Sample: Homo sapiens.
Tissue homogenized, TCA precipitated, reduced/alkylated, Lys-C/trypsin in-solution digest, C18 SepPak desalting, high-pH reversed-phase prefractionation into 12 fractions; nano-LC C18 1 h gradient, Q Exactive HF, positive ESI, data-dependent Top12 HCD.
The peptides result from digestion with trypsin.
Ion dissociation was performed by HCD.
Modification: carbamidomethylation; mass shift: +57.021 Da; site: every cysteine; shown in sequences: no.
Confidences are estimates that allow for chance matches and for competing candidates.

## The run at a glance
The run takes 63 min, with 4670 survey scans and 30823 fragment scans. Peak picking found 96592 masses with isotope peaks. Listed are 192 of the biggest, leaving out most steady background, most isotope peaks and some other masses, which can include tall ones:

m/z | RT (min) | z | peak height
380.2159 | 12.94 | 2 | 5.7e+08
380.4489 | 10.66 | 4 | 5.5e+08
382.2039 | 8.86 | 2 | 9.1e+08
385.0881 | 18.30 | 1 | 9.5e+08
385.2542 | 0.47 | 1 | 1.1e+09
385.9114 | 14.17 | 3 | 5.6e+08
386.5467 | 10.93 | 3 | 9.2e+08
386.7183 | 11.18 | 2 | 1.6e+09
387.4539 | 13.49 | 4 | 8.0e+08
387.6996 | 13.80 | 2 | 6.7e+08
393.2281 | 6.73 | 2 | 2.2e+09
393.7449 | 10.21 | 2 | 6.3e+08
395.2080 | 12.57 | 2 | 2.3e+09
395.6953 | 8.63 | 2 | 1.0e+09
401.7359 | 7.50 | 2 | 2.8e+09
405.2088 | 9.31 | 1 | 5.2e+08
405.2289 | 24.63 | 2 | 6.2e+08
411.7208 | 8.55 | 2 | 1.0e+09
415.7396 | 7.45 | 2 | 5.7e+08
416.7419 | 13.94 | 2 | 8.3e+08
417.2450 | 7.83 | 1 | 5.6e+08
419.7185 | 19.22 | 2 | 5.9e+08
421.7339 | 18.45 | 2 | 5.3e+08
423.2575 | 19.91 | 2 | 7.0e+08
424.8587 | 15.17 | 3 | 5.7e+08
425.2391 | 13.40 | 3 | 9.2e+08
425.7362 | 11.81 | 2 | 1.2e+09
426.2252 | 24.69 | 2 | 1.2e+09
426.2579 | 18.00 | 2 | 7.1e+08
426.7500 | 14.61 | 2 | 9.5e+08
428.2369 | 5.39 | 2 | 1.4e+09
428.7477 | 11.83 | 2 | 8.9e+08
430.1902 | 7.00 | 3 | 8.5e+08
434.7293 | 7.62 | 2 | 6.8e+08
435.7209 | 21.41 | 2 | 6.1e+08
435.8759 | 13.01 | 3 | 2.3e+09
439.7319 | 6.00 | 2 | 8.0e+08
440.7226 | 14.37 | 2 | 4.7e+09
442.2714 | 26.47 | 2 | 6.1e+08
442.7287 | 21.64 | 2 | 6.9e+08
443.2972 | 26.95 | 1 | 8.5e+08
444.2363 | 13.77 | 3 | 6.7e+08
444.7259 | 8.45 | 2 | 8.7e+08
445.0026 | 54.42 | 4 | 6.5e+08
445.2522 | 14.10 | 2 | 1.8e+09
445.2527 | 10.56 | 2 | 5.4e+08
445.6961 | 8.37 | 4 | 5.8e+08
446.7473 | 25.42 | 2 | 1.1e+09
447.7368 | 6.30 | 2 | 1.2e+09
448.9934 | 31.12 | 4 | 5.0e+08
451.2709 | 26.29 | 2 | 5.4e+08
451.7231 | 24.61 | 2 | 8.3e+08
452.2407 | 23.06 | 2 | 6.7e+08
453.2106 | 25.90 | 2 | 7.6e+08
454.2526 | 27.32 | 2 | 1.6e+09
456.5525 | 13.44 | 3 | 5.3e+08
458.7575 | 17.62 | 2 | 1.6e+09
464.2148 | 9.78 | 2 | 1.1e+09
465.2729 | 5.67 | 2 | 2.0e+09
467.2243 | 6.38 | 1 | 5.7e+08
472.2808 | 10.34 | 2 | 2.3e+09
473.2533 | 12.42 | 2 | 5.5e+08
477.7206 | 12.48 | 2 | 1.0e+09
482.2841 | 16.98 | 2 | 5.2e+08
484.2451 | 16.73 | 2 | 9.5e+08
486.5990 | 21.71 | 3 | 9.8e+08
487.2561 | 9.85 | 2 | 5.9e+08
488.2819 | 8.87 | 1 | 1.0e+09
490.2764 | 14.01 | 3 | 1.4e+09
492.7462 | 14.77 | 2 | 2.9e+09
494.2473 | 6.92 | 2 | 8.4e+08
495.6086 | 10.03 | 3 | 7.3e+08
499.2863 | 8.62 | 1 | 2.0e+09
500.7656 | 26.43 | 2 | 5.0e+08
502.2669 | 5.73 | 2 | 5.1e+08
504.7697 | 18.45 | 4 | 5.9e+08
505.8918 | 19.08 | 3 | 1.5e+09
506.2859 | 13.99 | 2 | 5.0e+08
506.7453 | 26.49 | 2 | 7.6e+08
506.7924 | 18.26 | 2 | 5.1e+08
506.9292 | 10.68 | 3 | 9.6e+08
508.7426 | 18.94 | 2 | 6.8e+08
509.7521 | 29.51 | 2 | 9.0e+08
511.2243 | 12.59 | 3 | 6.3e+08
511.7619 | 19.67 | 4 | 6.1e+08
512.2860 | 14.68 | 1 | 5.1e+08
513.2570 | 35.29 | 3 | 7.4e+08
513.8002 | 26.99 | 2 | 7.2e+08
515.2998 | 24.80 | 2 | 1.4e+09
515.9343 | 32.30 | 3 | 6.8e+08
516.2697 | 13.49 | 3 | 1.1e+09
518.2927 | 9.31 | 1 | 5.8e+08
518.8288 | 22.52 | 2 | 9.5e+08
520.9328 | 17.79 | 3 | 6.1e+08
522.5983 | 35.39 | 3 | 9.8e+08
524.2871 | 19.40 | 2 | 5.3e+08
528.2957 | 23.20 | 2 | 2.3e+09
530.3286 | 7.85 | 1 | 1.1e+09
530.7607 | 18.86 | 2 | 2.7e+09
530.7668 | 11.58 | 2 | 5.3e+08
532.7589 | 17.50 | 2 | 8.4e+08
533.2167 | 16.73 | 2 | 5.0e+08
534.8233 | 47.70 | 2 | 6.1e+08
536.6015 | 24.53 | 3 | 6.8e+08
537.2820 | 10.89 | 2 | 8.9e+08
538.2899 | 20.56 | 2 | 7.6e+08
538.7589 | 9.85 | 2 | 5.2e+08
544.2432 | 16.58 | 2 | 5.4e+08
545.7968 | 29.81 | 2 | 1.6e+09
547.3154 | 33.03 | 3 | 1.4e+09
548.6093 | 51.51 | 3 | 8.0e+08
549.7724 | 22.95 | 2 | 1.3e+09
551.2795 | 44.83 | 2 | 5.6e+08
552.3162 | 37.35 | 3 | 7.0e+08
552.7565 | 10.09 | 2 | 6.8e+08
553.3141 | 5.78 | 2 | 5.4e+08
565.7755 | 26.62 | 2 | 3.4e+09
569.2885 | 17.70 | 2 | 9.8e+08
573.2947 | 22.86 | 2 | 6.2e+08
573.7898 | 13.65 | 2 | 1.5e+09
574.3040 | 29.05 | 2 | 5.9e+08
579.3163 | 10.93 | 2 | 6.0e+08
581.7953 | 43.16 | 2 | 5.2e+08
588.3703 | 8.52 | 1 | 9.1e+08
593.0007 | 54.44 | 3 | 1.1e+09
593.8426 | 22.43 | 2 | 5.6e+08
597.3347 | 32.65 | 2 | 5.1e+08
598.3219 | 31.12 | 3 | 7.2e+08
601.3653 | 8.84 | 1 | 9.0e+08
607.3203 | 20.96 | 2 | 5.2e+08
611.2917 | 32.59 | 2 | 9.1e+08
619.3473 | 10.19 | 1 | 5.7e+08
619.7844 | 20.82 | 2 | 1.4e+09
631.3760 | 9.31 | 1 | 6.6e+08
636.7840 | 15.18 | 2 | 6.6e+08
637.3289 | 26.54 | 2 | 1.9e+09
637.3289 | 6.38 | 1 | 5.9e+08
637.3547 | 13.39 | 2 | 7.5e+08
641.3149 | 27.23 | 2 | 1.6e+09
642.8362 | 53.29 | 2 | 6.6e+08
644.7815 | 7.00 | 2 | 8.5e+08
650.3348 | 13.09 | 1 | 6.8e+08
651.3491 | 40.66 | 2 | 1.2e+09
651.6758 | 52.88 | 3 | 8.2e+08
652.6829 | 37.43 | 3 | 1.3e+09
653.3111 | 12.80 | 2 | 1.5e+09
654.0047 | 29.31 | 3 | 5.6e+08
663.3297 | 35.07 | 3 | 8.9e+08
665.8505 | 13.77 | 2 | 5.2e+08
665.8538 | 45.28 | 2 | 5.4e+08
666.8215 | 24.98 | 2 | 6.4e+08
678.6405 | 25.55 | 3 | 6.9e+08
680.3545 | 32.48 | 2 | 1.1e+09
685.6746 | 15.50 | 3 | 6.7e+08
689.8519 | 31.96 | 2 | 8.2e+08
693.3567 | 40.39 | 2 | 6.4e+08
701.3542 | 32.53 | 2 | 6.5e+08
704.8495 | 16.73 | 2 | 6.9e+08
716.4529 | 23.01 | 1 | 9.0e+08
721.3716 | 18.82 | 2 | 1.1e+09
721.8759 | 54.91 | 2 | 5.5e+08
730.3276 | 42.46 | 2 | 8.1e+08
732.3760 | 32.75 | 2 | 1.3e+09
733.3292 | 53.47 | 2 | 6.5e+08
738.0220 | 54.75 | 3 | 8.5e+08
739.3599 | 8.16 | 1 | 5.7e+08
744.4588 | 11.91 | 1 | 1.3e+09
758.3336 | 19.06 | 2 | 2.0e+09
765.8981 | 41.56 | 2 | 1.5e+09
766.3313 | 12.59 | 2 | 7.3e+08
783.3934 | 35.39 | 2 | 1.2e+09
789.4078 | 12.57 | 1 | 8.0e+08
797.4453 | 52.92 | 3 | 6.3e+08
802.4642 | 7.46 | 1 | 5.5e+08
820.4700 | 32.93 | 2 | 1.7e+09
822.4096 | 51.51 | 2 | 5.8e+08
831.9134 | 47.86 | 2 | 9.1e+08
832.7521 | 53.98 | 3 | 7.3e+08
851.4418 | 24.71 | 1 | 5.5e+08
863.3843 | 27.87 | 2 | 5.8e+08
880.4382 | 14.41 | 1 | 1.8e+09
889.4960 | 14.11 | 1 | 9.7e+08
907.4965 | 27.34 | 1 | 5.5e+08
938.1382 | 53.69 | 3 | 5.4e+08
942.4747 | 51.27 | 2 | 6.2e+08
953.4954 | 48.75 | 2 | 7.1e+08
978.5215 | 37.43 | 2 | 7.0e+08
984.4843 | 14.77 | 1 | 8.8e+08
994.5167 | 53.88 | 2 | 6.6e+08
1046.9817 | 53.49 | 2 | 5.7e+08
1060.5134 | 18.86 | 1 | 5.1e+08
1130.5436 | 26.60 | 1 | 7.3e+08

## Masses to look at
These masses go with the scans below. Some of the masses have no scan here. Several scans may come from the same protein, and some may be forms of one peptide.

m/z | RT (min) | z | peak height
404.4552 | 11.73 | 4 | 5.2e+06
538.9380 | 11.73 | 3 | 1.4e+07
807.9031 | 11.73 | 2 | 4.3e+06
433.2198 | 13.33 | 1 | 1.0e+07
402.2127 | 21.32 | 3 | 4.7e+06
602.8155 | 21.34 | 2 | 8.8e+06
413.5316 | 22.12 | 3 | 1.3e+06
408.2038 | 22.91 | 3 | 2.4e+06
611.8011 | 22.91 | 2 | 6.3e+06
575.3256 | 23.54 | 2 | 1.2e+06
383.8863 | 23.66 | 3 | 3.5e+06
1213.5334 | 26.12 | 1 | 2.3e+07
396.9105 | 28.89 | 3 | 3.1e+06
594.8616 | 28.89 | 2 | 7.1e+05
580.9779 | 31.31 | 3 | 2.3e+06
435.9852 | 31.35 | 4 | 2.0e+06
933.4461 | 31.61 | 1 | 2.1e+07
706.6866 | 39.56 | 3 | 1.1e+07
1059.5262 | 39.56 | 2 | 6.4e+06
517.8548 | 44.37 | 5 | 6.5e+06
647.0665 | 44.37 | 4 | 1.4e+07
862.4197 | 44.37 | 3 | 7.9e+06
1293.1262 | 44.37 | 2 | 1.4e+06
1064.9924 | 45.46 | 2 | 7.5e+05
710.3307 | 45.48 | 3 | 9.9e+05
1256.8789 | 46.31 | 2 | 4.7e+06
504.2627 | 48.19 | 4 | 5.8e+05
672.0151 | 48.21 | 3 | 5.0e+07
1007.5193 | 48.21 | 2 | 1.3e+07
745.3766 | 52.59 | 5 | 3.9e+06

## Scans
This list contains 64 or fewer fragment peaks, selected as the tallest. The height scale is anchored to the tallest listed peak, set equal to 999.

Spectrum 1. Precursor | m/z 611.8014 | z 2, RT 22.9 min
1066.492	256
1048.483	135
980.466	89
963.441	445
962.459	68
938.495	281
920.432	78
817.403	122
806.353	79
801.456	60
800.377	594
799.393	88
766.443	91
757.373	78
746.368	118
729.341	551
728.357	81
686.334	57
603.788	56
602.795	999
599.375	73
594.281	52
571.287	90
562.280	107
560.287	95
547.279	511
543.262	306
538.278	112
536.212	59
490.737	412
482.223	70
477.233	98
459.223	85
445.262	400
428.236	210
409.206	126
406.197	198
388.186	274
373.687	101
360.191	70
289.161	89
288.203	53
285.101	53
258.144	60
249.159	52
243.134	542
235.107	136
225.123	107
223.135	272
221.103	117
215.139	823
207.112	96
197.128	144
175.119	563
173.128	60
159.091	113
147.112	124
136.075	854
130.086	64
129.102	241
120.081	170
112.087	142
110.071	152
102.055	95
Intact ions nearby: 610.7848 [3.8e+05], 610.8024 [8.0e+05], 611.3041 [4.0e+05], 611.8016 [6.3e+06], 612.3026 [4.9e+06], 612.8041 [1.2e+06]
Fragment annotation: y(1) +R 175.119, y(3) +NR 445.262, y(4) +D 560.287, y(5) +W 746.368, y(5)++ 373.687, y(6) +A 817.403, y(6)++ 409.206, y(7) +Y 980.466, y(7)++ 490.737, y(8)++ +L 547.279, b(2) +EL 243.134, b(3) +Y 406.197, b(4) +A 477.233, b(8) 1048.483, y(3)-NH3 428.236, y(4)-NH3 543.262, y(5)-H2O 728.357, y(5)-NH3 729.341, y(6)-H2O 799.393, y(6)-NH3 800.377, y(7)-H2O 962.459, y(7)-NH3 963.441, y(7)-NH3++ 482.223, y(8)-H2O++ 538.278, b(2)-H2O 225.123, b(3)-H2O 388.186, b(4)-H2O 459.223, a(1) 102.055, a(2) 215.139, parent-H2O++ 602.795, int(YA-CO) 207.112, int(YA) 235.107, int(YAWD) 536.212, imm(R-NH3) 112.087, imm(Y) 136.075, imm(W) 159.091
Sequence: ELYAWDNRR
Probability correct: 99%
From: Protein cordon-bleu (COBL, O75128)

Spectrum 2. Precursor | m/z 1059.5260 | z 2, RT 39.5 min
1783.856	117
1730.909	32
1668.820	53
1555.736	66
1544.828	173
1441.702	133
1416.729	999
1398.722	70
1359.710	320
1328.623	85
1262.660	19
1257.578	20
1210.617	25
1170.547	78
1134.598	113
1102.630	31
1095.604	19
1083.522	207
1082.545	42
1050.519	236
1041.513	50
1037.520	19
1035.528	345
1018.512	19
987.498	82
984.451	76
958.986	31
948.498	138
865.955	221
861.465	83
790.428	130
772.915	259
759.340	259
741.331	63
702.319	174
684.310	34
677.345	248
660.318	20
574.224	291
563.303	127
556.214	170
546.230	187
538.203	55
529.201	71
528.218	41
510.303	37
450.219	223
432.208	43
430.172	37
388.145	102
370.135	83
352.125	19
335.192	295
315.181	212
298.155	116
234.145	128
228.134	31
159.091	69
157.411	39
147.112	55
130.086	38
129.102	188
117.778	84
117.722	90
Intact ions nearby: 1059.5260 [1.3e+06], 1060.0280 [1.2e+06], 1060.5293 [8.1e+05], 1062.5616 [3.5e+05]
Fragment annotation: y(1) +K 147.112, y(2) +S 234.145, y(3) +T 335.192, y(4) +D 450.219, y(5) +L 563.303, y(6) +N 677.345, y(7) +L 790.428, y(8) +A 861.465, y(9) +S 948.498, y(10) +S 1035.528, y(11) +V 1134.598, y(12) +Q 1262.660, y(13) +P 1359.710, y(14) +G 1416.729, y(15) +K 1544.828, y(15)++ 772.915, y(16) +W 1730.909, y(16)++ 865.955, y(18)++ +GE 958.986, y(19)++ +G 987.498, b(5) 388.145, b(6) +W 574.224, b(7) +K 702.319, b(8) +G 759.340, b(10) +PQ 984.451, b(11) +V 1083.522, b(12) +S 1170.547, b(13) +S 1257.578, b(14) +A 1328.623, b(15) +L 1441.702, b(16) +N 1555.736, b(17) +L 1668.820, b(18) +D 1783.856, y(1)-H2O 129.102, y(1)-NH3 130.086, y(4)-H2O 432.208, y(6)-NH3 660.318, y(14)-H2O 1398.722, b(5)-H2O 370.135, b(6)-H2O 556.214, b(7)-H2O 684.310, b(8)-H2O 741.331, a(6) 546.230, parent-H2O++ 1050.519, int(QV) 228.134, int(WK) 315.181, int(GGEW) 430.172, imm(W) 159.091
Sequence: GSGGEWKGPQVSSALNLDTSK
Probability correct: 99%
From: Neuroblast differentiation-associated protein AHNAK (AHNAK, Q09666)

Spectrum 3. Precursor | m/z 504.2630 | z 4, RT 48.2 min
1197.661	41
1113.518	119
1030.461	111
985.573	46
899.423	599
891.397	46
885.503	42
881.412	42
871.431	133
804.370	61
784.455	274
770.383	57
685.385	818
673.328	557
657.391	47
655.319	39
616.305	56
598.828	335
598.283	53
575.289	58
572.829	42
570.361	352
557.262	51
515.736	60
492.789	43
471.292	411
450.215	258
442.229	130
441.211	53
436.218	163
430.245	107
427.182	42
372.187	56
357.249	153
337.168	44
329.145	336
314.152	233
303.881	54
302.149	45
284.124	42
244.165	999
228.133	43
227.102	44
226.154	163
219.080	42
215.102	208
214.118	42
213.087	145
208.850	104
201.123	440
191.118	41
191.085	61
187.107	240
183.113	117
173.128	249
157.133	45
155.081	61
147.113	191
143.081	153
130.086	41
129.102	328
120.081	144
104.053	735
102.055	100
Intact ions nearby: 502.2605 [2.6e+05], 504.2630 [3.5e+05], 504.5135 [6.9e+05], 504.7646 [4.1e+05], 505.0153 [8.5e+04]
Fragment annotation: y(1) +K 147.113, y(2) +P 244.165, y(3) +L 357.249, y(4) +N 471.292, y(5) +V 570.361, y(6) +D 685.385, y(7) +V 784.455, b(2) +IS 201.123, y(1)-H2O 129.102, y(1)-NH3 130.086, y(2)-H2O 226.154, b(2)-H2O 183.113, b(3)-H2O 314.152, a(2) 173.128, int(PG) 155.081, int(VD-CO) 187.107, int(SM-CO) 191.085, int(VN) 214.118, int(VD) 215.102, int(SM) 219.080, int(PE) 227.102, int(NL) 228.133, int(EGP) 284.124, int(PGF) 302.149, int(DVN) 329.145, int(KGEG) 372.187, int(PGFK) 430.245, int(DVNL) 442.229, int(PGFKGE) 616.305, imm(E) 102.055, imm(M) 104.053, imm(F) 120.081
Sequence: ISMPGFKGEGPEVDVNLPK
Probability correct: 90%
From: Neuroblast differentiation-associated protein AHNAK (AHNAK, Q09666)

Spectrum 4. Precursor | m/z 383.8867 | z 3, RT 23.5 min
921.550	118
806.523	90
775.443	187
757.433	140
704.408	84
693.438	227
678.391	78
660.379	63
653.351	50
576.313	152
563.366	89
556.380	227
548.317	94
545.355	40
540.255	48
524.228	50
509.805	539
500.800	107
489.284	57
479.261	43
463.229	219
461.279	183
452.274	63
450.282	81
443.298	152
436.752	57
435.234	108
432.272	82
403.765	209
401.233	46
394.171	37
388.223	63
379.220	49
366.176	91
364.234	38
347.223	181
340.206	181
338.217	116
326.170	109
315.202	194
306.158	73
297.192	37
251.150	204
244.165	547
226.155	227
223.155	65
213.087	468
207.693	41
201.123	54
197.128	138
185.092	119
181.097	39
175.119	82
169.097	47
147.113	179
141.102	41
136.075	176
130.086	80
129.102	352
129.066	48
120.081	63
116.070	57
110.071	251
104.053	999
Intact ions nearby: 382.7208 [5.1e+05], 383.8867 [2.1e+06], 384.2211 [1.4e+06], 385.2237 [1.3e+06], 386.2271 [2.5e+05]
Fragment annotation: y(1) +K 147.113, y(2) +P 244.165, y(3) +A 315.202, y(4) +K 443.298, y(5) +L 556.380, y(6) +H 693.438, y(6)++ 347.223, y(7) +L 806.523, y(7)++ 403.765, y(8) +D 921.550, y(8)++ 461.279, y(9)++ +P 509.805, y(9)+++ 340.206, y(1)-H2O 129.102, y(1)-NH3 130.086, y(2)-H2O 226.155, y(3)-H2O 297.192, y(8)-H2O++ 452.274, y(9)-H2O++ 500.800, int(AP-CO) 141.102, int(AP) 169.097, int(PD-CO) 185.092, int(PD) 213.087, int(LH-CO) 223.155, int(LH) 251.150, int(PDL) 326.170, int(LHL) 364.234, int(DLH) 366.176, int(HLKA) 450.282, int(PDLH) 463.229, int(DLHL) 479.261, int(PDLHL) 576.313, int(PDLHLK) 704.408, imm(M) 104.053, imm(H) 110.071
Sequence: MPDLHLKAPK
Probability correct: 99%
From: Neuroblast differentiation-associated protein AHNAK (AHNAK, Q09666)

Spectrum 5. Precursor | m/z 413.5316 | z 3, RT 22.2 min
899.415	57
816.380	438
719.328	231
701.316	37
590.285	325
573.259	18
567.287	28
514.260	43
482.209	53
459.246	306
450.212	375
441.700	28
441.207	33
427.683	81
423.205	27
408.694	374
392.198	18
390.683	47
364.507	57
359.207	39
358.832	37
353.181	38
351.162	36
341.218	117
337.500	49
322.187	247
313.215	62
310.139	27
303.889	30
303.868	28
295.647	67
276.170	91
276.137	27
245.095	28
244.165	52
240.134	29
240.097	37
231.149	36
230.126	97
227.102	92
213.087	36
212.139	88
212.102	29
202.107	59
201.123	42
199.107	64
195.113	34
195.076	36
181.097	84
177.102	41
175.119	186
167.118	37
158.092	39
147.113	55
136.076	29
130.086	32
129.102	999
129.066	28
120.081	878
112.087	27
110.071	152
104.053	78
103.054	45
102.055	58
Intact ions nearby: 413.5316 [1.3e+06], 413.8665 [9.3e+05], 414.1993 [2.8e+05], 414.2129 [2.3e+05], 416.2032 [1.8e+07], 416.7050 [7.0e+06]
Fragment annotation: y(1) +R 175.119, y(2) +F 322.187, y(3) +H 459.246, y(3)++ 230.126, y(4) +M 590.285, y(4)++ 295.647, y(5) +E 719.328, y(6) +P 816.380, y(6)++ 408.694, y(7)++ +M(ox) 482.209, y(8)+++ +K 364.507, b(2) +FK 276.170, b(3) +M(ox) 423.205, y(1)-NH3 158.092, y(4)-NH3 573.259, y(5)-H2O 701.316, y(5)-H2O++ 351.162, y(7)-CH4SO 899.415, y(7)-CH4SO++ 450.212, b(3)-CH4SO 359.207, parent-CH4SO+++ 392.198, int(PE-CO) 199.107, int(PE) 227.102, int(M(ox)P) 245.095, int(KM(ox)) 276.137, imm(E) 102.055, imm(M) 104.053, imm(H) 110.071, imm(R-NH3) 112.087, imm(F) 120.081
Sequence: FKM(ox)PEMHFR
Probability correct: 99%
From: Neuroblast differentiation-associated protein AHNAK (AHNAK, Q09666)

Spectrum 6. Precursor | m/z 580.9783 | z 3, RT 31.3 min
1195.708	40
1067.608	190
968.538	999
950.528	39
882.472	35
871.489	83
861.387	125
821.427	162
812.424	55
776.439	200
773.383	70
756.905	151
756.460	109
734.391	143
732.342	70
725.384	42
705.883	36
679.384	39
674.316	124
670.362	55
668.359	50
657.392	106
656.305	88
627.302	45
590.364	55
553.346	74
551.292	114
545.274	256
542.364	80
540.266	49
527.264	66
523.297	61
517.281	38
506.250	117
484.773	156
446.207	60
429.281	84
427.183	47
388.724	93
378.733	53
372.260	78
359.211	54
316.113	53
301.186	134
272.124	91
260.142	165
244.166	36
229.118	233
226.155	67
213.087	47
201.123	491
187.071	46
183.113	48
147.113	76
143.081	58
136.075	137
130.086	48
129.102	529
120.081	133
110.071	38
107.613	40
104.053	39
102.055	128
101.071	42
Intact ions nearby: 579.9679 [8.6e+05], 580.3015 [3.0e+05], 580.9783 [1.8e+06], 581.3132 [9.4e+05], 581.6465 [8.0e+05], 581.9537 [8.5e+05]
Fragment annotation: y(1) +K 147.113, y(2) +P 244.166, y(3) +G 301.186, y(4) +K 429.281, y(5) +I 542.364, y(6) +D 657.392, y(7) +V 756.460, y(7)++ 378.733, y(8) +D 871.489, y(9) +P 968.538, y(9)++ 484.773, y(10) +V 1067.608, y(11) +K 1195.708, y(14)++ +GEM 756.905, y(15)++ +E 821.427, b(2) +VE 229.118, b(6) 674.316, b(7) +V 773.383, y(1)-H2O 129.102, y(1)-NH3 130.086, y(2)-H2O 226.155, y(9)-H2O 950.528, y(15)-H2O++ 812.424, b(6)-H2O 656.305, a(2) 201.123, int(EG) 187.071, int(PD) 213.087, int(MK) 260.142, int(EGE) 316.113, int(MKV) 359.211, int(PDVD) 427.183, int(GEMK) 446.207, int(PDVDI) 540.266, int(PDVDIK) 668.359, imm(E) 102.055, imm(M) 104.053
Sequence: VEGEMKVPDVDIKGPK
Probability correct: 99%
From: Neuroblast differentiation-associated protein AHNAK (AHNAK, Q09666)
Probably co-isolated: RWYPEEYEFAPKK (3+, m/z 581.62): y(3) 372.260, b(3) 506.250, y(5) 590.364, b(5) 732.342, b(6) 861.387, y(7) 882.472

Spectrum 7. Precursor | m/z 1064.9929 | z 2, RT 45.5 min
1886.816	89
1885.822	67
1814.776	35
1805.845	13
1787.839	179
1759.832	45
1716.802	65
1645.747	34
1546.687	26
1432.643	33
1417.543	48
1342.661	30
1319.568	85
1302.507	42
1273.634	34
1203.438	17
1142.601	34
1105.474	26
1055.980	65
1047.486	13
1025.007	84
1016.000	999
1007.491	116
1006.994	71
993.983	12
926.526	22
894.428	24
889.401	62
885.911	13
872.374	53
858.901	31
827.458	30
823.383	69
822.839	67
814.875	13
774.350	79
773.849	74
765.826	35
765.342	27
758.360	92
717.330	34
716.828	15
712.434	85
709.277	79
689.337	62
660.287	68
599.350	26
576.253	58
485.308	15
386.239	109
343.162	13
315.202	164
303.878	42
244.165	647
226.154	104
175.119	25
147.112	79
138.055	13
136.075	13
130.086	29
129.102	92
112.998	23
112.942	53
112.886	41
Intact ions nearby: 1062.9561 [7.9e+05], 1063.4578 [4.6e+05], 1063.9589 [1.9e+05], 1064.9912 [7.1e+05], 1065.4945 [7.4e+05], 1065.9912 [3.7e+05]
Fragment annotation: y(1) +K 147.112, y(2) +P 244.165, y(3) +A 315.202, y(4) +A 386.239, y(5) +V 485.308, y(6) +N 599.350, y(7) +L 712.434, y(8) +D 827.458, y(9) +V 926.526, y(11) +SE 1142.601, y(12) +M 1273.634, b(5) 576.253, b(6) +I 689.337, b(11) 1302.507, b(12) +D 1417.543, b(12)++ 709.277, b(13)++ +L 765.826, b(14)++ +N 822.839, b(15)++ +V 872.374, b(16) +A 1814.776, b(17) +A 1885.822, y(1)-H2O 129.102, y(1)-NH3 130.086, y(2)-H2O 226.154, y(13)-H3PO4 1342.661, b(7)-H3PO4 758.360, b(8)-H3PO4 889.401, b(10)-H3PO4 1105.474, b(12)-H3PO4 1319.568, b(12)-H3PO4++ 660.287, b(13)-H3PO4 1432.643, b(13)-H3PO4++ 716.828, b(14)-H3PO4 1546.687, b(14)-H3PO4++ 773.849, b(15)-H3PO4++ 823.383, b(16)-H3PO4 1716.802, b(16)-H3PO4++ 858.901, b(17)-H3PO4 1787.839, b(17)-H3PO4++ 894.428, parent-H3PO4++ 1016.000, parent-H2O++ 1055.980, int(DLN) 343.162, b(14)-H3PO4++ 13C 774.350, b(17) 13C 1886.816
Sequence: TGTCRIS(ph)MSEVDLNVAAPK
Probability correct: 99%
From: Neuroblast differentiation-associated protein AHNAK (AHNAK, Q09666)

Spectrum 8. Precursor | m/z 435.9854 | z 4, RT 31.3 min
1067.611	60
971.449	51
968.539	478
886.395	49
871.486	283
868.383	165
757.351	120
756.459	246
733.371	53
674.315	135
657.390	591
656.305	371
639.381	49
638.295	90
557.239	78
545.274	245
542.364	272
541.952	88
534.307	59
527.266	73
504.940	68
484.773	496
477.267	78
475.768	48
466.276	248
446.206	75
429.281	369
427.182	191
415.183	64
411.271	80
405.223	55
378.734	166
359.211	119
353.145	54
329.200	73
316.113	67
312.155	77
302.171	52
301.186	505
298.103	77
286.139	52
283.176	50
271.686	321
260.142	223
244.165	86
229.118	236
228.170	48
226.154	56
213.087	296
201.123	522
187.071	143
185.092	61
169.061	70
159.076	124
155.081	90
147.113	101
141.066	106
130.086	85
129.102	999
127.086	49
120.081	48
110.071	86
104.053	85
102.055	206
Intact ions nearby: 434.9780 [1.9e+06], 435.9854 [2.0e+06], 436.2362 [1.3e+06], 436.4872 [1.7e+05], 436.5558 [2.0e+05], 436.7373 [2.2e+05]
Same neutral mass as scan 6, at another charge and at about the same time. Recurring here: that scan's y(5), y(6), y(7), y(7)++, y(8), y(9), y(9)++ and y(10).
Fragment annotation: y(1) +K 147.113, y(2) +P 244.165, y(3) +G 301.186, y(4) +K 429.281, y(5) +I 542.364, y(5)++ 271.686, y(6) +D 657.390, y(6)++ 329.200, y(7) +V 756.459, y(7)++ 378.734, y(8) +D 871.486, y(9) +P 968.539, y(9)++ 484.773, y(10) +V 1067.611, y(10)++ 534.307, y(14)+++ 504.940, b(2) +VE 229.118, b(3) +G 286.139, b(4) +E 415.183, b(6) +MK 674.315, y(1)-H2O 129.102, y(1)-NH3 130.086, y(2)-H2O 226.154, y(3)-H2O 283.176, y(4)-H2O 411.271, y(6)-H2O 639.381, y(9)-H2O++ 475.768, b(6)-H2O 656.305, a(2) 201.123, int(GP-CO) 127.086, int(GP) 155.081, int(EG-CO) 159.076, int(EG-H2O) 169.061, int(PD-CO) 185.092, int(EG) 187.071, int(PD) 213.087, int(KV) 228.170, int(MK) 260.142, int(EGE-H2O) 298.103, int(VPD) 312.155, int(EGE) 316.113, int(MKV) 359.211, int(PDVD) 427.182, int(GEMK) 446.206, imm(E) 102.055, imm(M) 104.053
Sequence: VEGEMKVPDVDIKGPK
Probability correct: 99%
From: Neuroblast differentiation-associated protein AHNAK (AHNAK, Q09666)

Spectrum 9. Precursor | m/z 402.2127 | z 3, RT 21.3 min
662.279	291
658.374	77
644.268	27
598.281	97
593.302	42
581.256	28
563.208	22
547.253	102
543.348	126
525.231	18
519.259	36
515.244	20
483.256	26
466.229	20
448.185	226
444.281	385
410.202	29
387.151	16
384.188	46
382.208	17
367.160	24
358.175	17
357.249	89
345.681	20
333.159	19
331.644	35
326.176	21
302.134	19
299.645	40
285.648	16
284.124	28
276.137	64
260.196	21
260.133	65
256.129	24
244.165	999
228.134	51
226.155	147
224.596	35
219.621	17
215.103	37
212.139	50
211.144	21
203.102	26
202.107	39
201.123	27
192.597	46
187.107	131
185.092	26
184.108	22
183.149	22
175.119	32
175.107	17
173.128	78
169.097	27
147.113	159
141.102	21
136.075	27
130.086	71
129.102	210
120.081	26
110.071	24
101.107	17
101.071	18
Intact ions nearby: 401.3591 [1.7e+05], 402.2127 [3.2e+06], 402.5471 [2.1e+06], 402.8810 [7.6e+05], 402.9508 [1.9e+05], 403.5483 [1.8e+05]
Fragment annotation: y(1) +K 147.113, y(2) +P 244.165, y(3) +L 357.249, y(4) +S 444.281, y(5) +V 543.348, y(6) +D 658.374, b(2) +M(ox)K 276.137, b(3) +G 333.159, b(4) +D 448.185, b(4)++ 224.596, b(5) +V 547.253, b(6) +D 662.279, b(6)++ 331.644, y(1)-H2O 129.102, y(1)-NH3 130.086, y(2)-H2O 226.155, b(2)-CH4SO 212.139, b(4)-CH4SO 384.188, b(5)-CH4SO 483.256, b(6)-CH4SO 598.281, b(6)-H2O 644.268, a(5) 519.259, int(VS-H2O) 169.097, int(SL-CO) 173.128, int(LP-CO) 183.149, int(VS) 187.107, int(SL) 201.123, int(LP) 211.144, int(DV) 215.103, int(DVS-H2O) 284.124, int(DVS) 302.134, int(GDVD) 387.151, imm(K) 101.107
Sequence: M(ox)KGDVDVSLPK
Probability correct: 99%
From: Neuroblast differentiation-associated protein AHNAK (AHNAK, Q09666)

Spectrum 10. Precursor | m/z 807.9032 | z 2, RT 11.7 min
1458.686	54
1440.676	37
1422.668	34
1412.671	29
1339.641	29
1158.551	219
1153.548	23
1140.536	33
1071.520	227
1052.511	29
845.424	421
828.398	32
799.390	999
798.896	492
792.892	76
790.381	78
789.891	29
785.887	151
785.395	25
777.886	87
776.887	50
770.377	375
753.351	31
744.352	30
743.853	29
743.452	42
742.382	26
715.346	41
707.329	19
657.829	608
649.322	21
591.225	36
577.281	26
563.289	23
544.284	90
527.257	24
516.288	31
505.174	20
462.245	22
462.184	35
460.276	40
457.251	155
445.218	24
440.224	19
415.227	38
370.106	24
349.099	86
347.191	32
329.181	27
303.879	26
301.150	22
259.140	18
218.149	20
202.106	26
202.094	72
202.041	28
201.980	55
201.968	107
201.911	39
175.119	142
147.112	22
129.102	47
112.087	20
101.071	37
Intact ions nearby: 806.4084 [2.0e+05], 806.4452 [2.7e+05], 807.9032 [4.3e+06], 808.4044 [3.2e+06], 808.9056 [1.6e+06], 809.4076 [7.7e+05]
Fragment annotation: y(1) +R 175.119, y(3) +WT 462.245, y(4) +T 563.289, y(7) +PGQ 845.424, y(9) +PE 1071.520, y(10) +S 1158.551, y(11)++ +R 657.829, y(12)++ +D 715.346, y(13)++ +G 743.853, b(3) +KGD 301.150, b(4) +R 457.251, b(5) +S 544.284, b(7) +PE 770.377, b(10) +PGQ 1052.511, b(11) +T 1153.548, b(11)++ 577.281, b(12) +W 1339.641, b(13) +T 1440.676, y(2)-NH3 259.140, y(3)-NH3 445.218, y(7)-NH3 828.398, y(10)-H2O 1140.536, y(11)-NH3++ 649.322, b(4)-NH3 440.224, b(5)-NH3 527.257, b(7)-NH3 753.351, b(13)-H2O 1422.668, a(5) 516.288, a(7) 742.382, parent-H2O++ 798.896, parent-NH3++ 799.390, imm(Q) 101.071, imm(R-NH3) 112.087, y(13)++ 13C 744.352
Sequence: KGDRSPEPGQTWTR
Probability correct: 99%
From: Neuroblast differentiation-associated protein AHNAK (AHNAK, Q09666)

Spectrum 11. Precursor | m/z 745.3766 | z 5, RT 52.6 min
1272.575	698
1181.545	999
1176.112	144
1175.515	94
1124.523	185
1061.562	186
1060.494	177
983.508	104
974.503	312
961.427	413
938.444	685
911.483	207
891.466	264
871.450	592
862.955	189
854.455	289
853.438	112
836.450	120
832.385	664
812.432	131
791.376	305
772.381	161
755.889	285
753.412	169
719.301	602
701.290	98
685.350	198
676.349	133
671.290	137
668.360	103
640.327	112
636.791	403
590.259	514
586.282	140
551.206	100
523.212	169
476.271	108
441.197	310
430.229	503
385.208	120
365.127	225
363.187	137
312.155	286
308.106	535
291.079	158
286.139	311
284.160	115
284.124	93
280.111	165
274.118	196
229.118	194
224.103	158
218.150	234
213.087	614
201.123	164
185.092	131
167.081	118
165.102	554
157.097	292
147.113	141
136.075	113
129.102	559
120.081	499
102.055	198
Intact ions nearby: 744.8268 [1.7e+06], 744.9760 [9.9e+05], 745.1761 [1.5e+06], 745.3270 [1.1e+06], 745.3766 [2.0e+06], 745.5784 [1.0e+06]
Fragment annotation: y(1) +K 147.113, y(2) +A 218.150, y(4) +PD 430.229, y(5) +C 590.259, y(6) +E 719.301, y(7) +L 832.385, y(8) +E 961.427, y(9) +V 1060.494, y(10) +D 1175.515, y(11) +P 1272.575, y(11)++ 636.791, b(6) 586.282, b(7) +V 685.350, b(8) +S 772.381, b(9) +V 871.450, b(15)++ 755.889, b(16)++ +L 812.432, b(17)++ +T 862.955, b(18)++ +G 891.466, b(20)++ +PS 983.508, b(22)++ +VG 1061.562, y(1)-H2O 129.102, y(2)-NH3 201.123, y(6)-H2O 701.290, y(14)-H2O++ 791.376, b(9)-H2O 853.438, b(20)-H2O++ 974.503, int(VG) 157.097, int(PS-H2O) 167.081, int(PS) 185.092, int(PD) 213.087, int(DL) 229.118, int(PDA) 284.124, int(SVP) 284.160, int(ADV) 286.139, int(VPD) 312.155, int(VGVE) 385.208, int(EVPD) 441.197, int(PKLEGD) 640.327, imm(E) 102.055
Sequence: VKGDADVSVPKLEGDLTGPSVGVEVPDVELECPDAK picked at isotope +2
Probability correct: 99%
From: Neuroblast differentiation-associated protein AHNAK (AHNAK, Q09666)

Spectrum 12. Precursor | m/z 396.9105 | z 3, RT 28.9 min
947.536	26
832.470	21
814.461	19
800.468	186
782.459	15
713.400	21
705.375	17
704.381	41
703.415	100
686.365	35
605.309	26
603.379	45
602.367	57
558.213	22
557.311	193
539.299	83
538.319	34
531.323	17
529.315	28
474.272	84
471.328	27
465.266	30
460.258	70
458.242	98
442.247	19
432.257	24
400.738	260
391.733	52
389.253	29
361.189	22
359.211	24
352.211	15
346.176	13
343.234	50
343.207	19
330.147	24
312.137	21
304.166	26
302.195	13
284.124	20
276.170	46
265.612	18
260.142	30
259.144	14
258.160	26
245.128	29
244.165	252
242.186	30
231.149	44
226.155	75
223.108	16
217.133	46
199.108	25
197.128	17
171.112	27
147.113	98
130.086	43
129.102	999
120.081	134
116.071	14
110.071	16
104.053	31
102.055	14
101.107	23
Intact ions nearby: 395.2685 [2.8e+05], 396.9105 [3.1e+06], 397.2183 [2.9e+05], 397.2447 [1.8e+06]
Fragment annotation: y(1) +K 147.113, y(2) +P 244.165, y(3) +V 343.234, y(4) +K 471.328, y(5) +M 602.367, y(6) +T 703.415, y(6)++ 352.211, y(7) +P 800.468, y(7)++ 400.738, y(8) +F 947.536, y(8)++ 474.272, y(9)++ +K 538.319, b(2) +IK 242.186, b(3) +F 389.253, y(1)-H2O 129.102, y(1)-NH3 130.086, y(2)-H2O 226.155, y(6)-H2O++ 343.207, y(7)-H2O 782.459, y(7)-H2O++ 391.733, y(8)-H2O++ 465.266, y(9)-H2O++ 529.315, int(PT-CO) 171.112, int(VP) 197.128, int(PT) 199.108, int(FP-CO) 217.133, int(FP) 245.128, int(MK) 260.142, int(KF) 276.170, int(PTM-H2O) 312.137, int(PTM) 330.147, int(FPT) 346.176, int(MKV) 359.211, int(TMK) 361.189, int(PTMK) 458.242, int(TMKV) 460.258, int(PTMKV) 557.311, imm(K) 101.107, imm(M) 104.053, imm(F) 120.081
Sequence: IKFPTMKVPK
Probability correct: 99%
From: Neuroblast differentiation-associated protein AHNAK (AHNAK, Q09666)

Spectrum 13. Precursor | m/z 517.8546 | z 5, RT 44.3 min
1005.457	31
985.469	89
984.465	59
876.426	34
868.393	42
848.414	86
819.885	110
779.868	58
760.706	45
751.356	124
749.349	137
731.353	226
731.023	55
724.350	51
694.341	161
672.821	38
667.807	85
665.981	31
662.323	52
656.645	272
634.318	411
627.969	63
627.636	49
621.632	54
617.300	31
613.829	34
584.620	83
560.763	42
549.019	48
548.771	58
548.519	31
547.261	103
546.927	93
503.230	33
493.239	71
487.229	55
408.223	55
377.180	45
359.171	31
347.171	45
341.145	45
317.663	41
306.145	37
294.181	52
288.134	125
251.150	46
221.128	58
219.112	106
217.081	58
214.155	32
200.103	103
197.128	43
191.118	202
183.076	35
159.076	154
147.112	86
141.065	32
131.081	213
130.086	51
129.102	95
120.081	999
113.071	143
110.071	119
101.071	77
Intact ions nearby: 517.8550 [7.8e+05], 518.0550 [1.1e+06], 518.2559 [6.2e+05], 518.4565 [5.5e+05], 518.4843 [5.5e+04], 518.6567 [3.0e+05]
Fragment annotation: y(1) +K 147.112, y(2) +F 294.181, y(3) +N 408.223, y(5) +PE 634.318, y(5)++ 317.663, y(6) +D 749.349, y(7) +V 848.414, y(8) +H 985.469, y(8)++ 493.239, y(10)++ +KL 613.829, y(12)++ +CD 751.356, y(13)++ +H 819.885, y(13)+++ 546.927, y(14)++ +L 876.426, y(14)+++ 584.620, y(15)+++ +E 627.636, y(16)++ +S 984.465, y(16)+++ 656.645, y(17)+++ +L 694.341, y(19)+++ +AQ 760.706, b(2) +GT 159.076, b(3) +F 306.145, b(4) +A 377.180, y(1)-H2O 129.102, y(1)-NH3 130.086, b(2)-H2O 141.065, b(3)-H2O 288.134, b(4)-H2O 359.171, b(5)-H2O 487.229, a(2) 131.081, int(FA-CO) 191.118, int(AQ) 200.103, int(SE) 217.081, int(FA) 219.112, int(LH) 251.150, int(PEN) 341.145, int(FAQ) 347.171, imm(Q) 101.071, imm(H) 110.071, imm(F) 120.081, y(13)+++ 13C 547.261, y(15)+++ 13C 627.969
Sequence: GTFAQLSELHCDKLHVDPENFK
Probability correct: 99%
From: Hemoglobin subunit gamma-1 (HBG1, P69891) (or a close relative)

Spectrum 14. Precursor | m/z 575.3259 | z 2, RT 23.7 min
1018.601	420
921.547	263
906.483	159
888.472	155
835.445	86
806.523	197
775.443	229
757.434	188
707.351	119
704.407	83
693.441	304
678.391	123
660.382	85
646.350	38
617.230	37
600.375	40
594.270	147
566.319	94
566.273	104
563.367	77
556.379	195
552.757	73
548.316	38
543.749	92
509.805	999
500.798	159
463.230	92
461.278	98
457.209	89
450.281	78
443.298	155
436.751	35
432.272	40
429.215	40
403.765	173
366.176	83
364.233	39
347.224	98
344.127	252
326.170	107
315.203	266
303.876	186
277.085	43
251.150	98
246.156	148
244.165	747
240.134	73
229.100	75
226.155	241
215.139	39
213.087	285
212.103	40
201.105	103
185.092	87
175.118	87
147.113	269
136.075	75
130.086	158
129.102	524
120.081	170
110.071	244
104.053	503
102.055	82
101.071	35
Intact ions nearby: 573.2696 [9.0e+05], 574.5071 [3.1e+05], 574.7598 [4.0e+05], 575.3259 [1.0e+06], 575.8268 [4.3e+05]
Same neutral mass as scan 4, in a different charge state and at about the same time. Recurring here: scan 4's y(5), y(6), y(6)++, y(7), y(7)++, y(8), y(8)++ and y(9)++.
Fragment annotation: y(1) +K 147.113, y(2) +P 244.165, y(3) +A 315.203, y(4) +K 443.298, y(5) +L 556.379, y(6) +H 693.441, y(6)++ 347.224, y(7) +L 806.523, y(7)++ 403.765, y(8) +D 921.547, y(8)++ 461.278, y(9) +P 1018.601, y(9)++ 509.805, b(2) +MP 229.100, b(3) +D 344.127, b(4) +L 457.209, b(5) +H 594.270, b(6) +L 707.351, b(7) +K 835.445, b(8) +A 906.483, y(1)-H2O 129.102, y(1)-NH3 130.086, y(2)-H2O 226.155, y(9)-H2O++ 500.798, b(8)-H2O 888.472, a(2) 201.105, a(4) 429.215, a(5) 566.273, parent-H2O++ 566.319, int(PD-CO) 185.092, int(PD) 213.087, int(LH) 251.150, int(PDL) 326.170, int(LHL) 364.233, int(DLH) 366.176, int(HLKA) 450.281, int(PDLH) 463.230, int(PDLHLK) 704.407, imm(M) 104.053, imm(H) 110.071
Sequence: MPDLHLKAPK
Probability correct: 99%
From: Neuroblast differentiation-associated protein AHNAK (AHNAK, Q09666)

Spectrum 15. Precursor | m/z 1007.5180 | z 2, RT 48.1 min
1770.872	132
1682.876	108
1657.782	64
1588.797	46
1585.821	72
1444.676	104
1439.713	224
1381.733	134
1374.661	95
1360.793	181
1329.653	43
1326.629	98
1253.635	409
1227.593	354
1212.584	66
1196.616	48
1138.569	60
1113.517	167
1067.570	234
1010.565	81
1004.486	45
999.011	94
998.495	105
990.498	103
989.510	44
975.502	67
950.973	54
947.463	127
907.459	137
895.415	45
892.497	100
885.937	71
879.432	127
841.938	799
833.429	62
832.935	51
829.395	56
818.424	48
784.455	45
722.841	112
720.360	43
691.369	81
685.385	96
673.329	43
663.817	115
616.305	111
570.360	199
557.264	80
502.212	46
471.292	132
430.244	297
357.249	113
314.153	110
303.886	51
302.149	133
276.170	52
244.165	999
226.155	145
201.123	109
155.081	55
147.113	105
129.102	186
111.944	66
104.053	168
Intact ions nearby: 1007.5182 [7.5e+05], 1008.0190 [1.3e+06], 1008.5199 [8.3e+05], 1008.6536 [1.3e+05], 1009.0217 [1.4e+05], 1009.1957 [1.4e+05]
Same neutral mass as scan 3, at another charge and at about the same time. Shared peaks include that scan's b(2), y(1), y(2), y(3), y(4), y(5), y(6) and y(7).
Fragment annotation: y(1) +K 147.113, y(2) +P 244.165, y(3) +L 357.249, y(4) +N 471.292, y(5) +V 570.360, y(6) +D 685.385, y(7) +V 784.455, y(10) +GPE 1067.570, y(11) +E 1196.616, y(12) +G 1253.635, y(13) +K 1381.733, y(13)++ 691.369, y(15) +GF 1585.821, y(16) +P 1682.876, y(16)++ 841.938, y(17)++ +M 907.459, y(18)++ +S 950.973, b(2) +IS 201.123, b(8) 818.424, b(9) +E 947.463, b(10) +G 1004.486, b(13) +PEV 1329.653, b(14) +D 1444.676, b(14)++ 722.841, b(16) +VN 1657.782, b(16)++ 829.395, b(17) +L 1770.872, b(17)++ 885.937, y(1)-H2O 129.102, y(2)-H2O 226.155, y(16)-H2O++ 832.935, y(16)-NH3++ 833.429, b(3)-H2O 314.153, parent-NH3++ 999.011, int(PG) 155.081, int(FK) 276.170, int(PGF) 302.149, int(PGFK) 430.244, int(PGFKGE) 616.305, imm(M) 104.053
Sequence: ISMPGFKGEGPEVDVNLPK
Probability correct: 99%
From: Neuroblast differentiation-associated protein AHNAK (AHNAK, Q09666)

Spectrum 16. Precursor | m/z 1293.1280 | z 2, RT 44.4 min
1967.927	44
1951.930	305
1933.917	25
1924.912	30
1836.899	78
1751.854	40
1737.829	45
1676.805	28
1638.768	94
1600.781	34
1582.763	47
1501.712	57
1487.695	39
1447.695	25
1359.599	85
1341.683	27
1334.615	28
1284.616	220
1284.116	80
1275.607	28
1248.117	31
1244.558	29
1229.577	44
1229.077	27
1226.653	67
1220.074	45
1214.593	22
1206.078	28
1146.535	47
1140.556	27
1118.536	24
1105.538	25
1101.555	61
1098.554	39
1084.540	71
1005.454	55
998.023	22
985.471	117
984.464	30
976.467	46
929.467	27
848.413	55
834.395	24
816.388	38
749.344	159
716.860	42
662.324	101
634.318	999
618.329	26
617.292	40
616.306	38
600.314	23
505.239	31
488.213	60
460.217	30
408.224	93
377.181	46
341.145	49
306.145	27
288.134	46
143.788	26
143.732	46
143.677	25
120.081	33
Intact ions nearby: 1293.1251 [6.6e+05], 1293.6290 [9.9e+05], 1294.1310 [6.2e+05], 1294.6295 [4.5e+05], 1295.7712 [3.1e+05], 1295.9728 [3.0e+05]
Same neutral mass as scan 13, in a different charge state and at about the same time. The peaks in common include scan 13's b(3), b(4), y(3), y(5), y(6), y(7), y(8) and y(16)++.
Fragment annotation: y(3) +NFK 408.224, y(5) +PE 634.318, y(6) +D 749.344, y(7) +V 848.413, y(8) +H 985.471, y(9) +L 1098.554, y(10) +K 1226.653, y(11) +D 1341.683, y(12) +C 1501.712, y(13) +H 1638.768, y(14) +L 1751.854, y(16) +SE 1967.927, y(16)++ 984.464, y(19)++ +AQL 1140.556, b(3) +GTF 306.145, b(4) +A 377.181, b(5) +Q 505.239, b(6) +L 618.329, b(8) +SE 834.395, b(10) +LH 1084.540, b(11) +C 1244.558, b(12) +D 1359.599, b(13) +K 1487.695, b(14) +L 1600.781, b(15) +H 1737.829, b(16) +V 1836.899, b(17) +D 1951.930, b(17)++ 976.467, b(20)++ +PEN 1146.535, b(21)++ +F 1220.074, y(5)-H2O 616.306, y(5)-NH3 617.292, b(3)-H2O 288.134, b(5)-NH3 488.213, b(6)-H2O 600.314, b(8)-H2O 816.388, b(9)-H2O 929.467, b(14)-H2O 1582.763, b(17)-H2O 1933.917, parent-H2O++ 1284.116, parent-NH3++ 1284.616, int(PEN) 341.145, imm(F) 120.081
Sequence: GTFAQLSELHCDKLHVDPENFK
Probability correct: 99%
From: Hemoglobin subunit gamma-1 (HBG1, P69891) (or a close relative)

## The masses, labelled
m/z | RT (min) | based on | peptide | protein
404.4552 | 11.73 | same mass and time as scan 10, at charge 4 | KGDRSPEPGQTWTR | AHNAK
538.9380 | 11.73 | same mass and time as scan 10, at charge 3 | KGDRSPEPGQTWTR | AHNAK
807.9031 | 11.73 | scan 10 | KGDRSPEPGQTWTR | AHNAK
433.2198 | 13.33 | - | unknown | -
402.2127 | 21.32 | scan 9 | M(ox)KGDVDVSLPK | AHNAK
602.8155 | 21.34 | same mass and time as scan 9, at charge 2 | M(ox)KGDVDVSLPK | AHNAK
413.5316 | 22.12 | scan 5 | FKM(ox)PEMHFR | AHNAK
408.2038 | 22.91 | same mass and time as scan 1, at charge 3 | ELYAWDNRR | COBL
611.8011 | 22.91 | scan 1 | ELYAWDNRR | COBL
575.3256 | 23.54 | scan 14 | MPDLHLKAPK | AHNAK
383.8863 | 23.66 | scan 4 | MPDLHLKAPK | AHNAK
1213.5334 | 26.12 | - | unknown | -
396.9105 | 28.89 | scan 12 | IKFPTMKVPK | AHNAK
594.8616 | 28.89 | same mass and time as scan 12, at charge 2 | IKFPTMKVPK | AHNAK
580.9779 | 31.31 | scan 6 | VEGEMKVPDVDIKGPK | AHNAK
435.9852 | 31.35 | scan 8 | VEGEMKVPDVDIKGPK | AHNAK
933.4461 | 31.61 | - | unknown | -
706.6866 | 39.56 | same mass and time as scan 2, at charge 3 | GSGGEWKGPQVSSALNLDTSK | AHNAK
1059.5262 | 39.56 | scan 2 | GSGGEWKGPQVSSALNLDTSK | AHNAK
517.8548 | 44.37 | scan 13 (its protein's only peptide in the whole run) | GTFAQLSELHCDKLHVDPENFK | HBG1 (or a close relative) (rests on one peptide)
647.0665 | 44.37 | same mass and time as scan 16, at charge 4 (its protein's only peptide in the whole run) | GTFAQLSELHCDKLHVDPENFK | HBG1 (or a close relative) (rests on one peptide)
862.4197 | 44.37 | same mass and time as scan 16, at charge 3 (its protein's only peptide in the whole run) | GTFAQLSELHCDKLHVDPENFK | HBG1 (or a close relative) (rests on one peptide)
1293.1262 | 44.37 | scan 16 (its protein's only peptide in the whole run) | GTFAQLSELHCDKLHVDPENFK | HBG1 (or a close relative) (rests on one peptide)
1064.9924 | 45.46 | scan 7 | TGTCRIS(ph)MSEVDLNVAAPK | AHNAK
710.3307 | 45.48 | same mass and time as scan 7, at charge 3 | TGTCRIS(ph)MSEVDLNVAAPK | AHNAK
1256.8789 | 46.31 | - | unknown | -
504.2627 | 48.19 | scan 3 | ISMPGFKGEGPEVDVNLPK | AHNAK
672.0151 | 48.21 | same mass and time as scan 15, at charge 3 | ISMPGFKGEGPEVDVNLPK | AHNAK
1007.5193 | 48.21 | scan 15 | ISMPGFKGEGPEVDVNLPK | AHNAK
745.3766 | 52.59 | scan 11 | VKGDADVSVPKLEGDLTGPSVGVEVPDVELECPDAK picked at isotope +2 | AHNAK

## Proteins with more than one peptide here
- Scans 2, 3, 4, 5, 6, 7, 8, 9, 10, 11, 12, 14 and 15: 10 peptides of Neuroblast differentiation-associated protein AHNAK (AHNAK, Q09666). These scans cover residues 89-102, 304-313, 564-582, 1055-1063, 1348-1363, 1869-1904, 3158-3176, 4119-4128, 4143-4153 and 5592-5612 of its 5890 residues.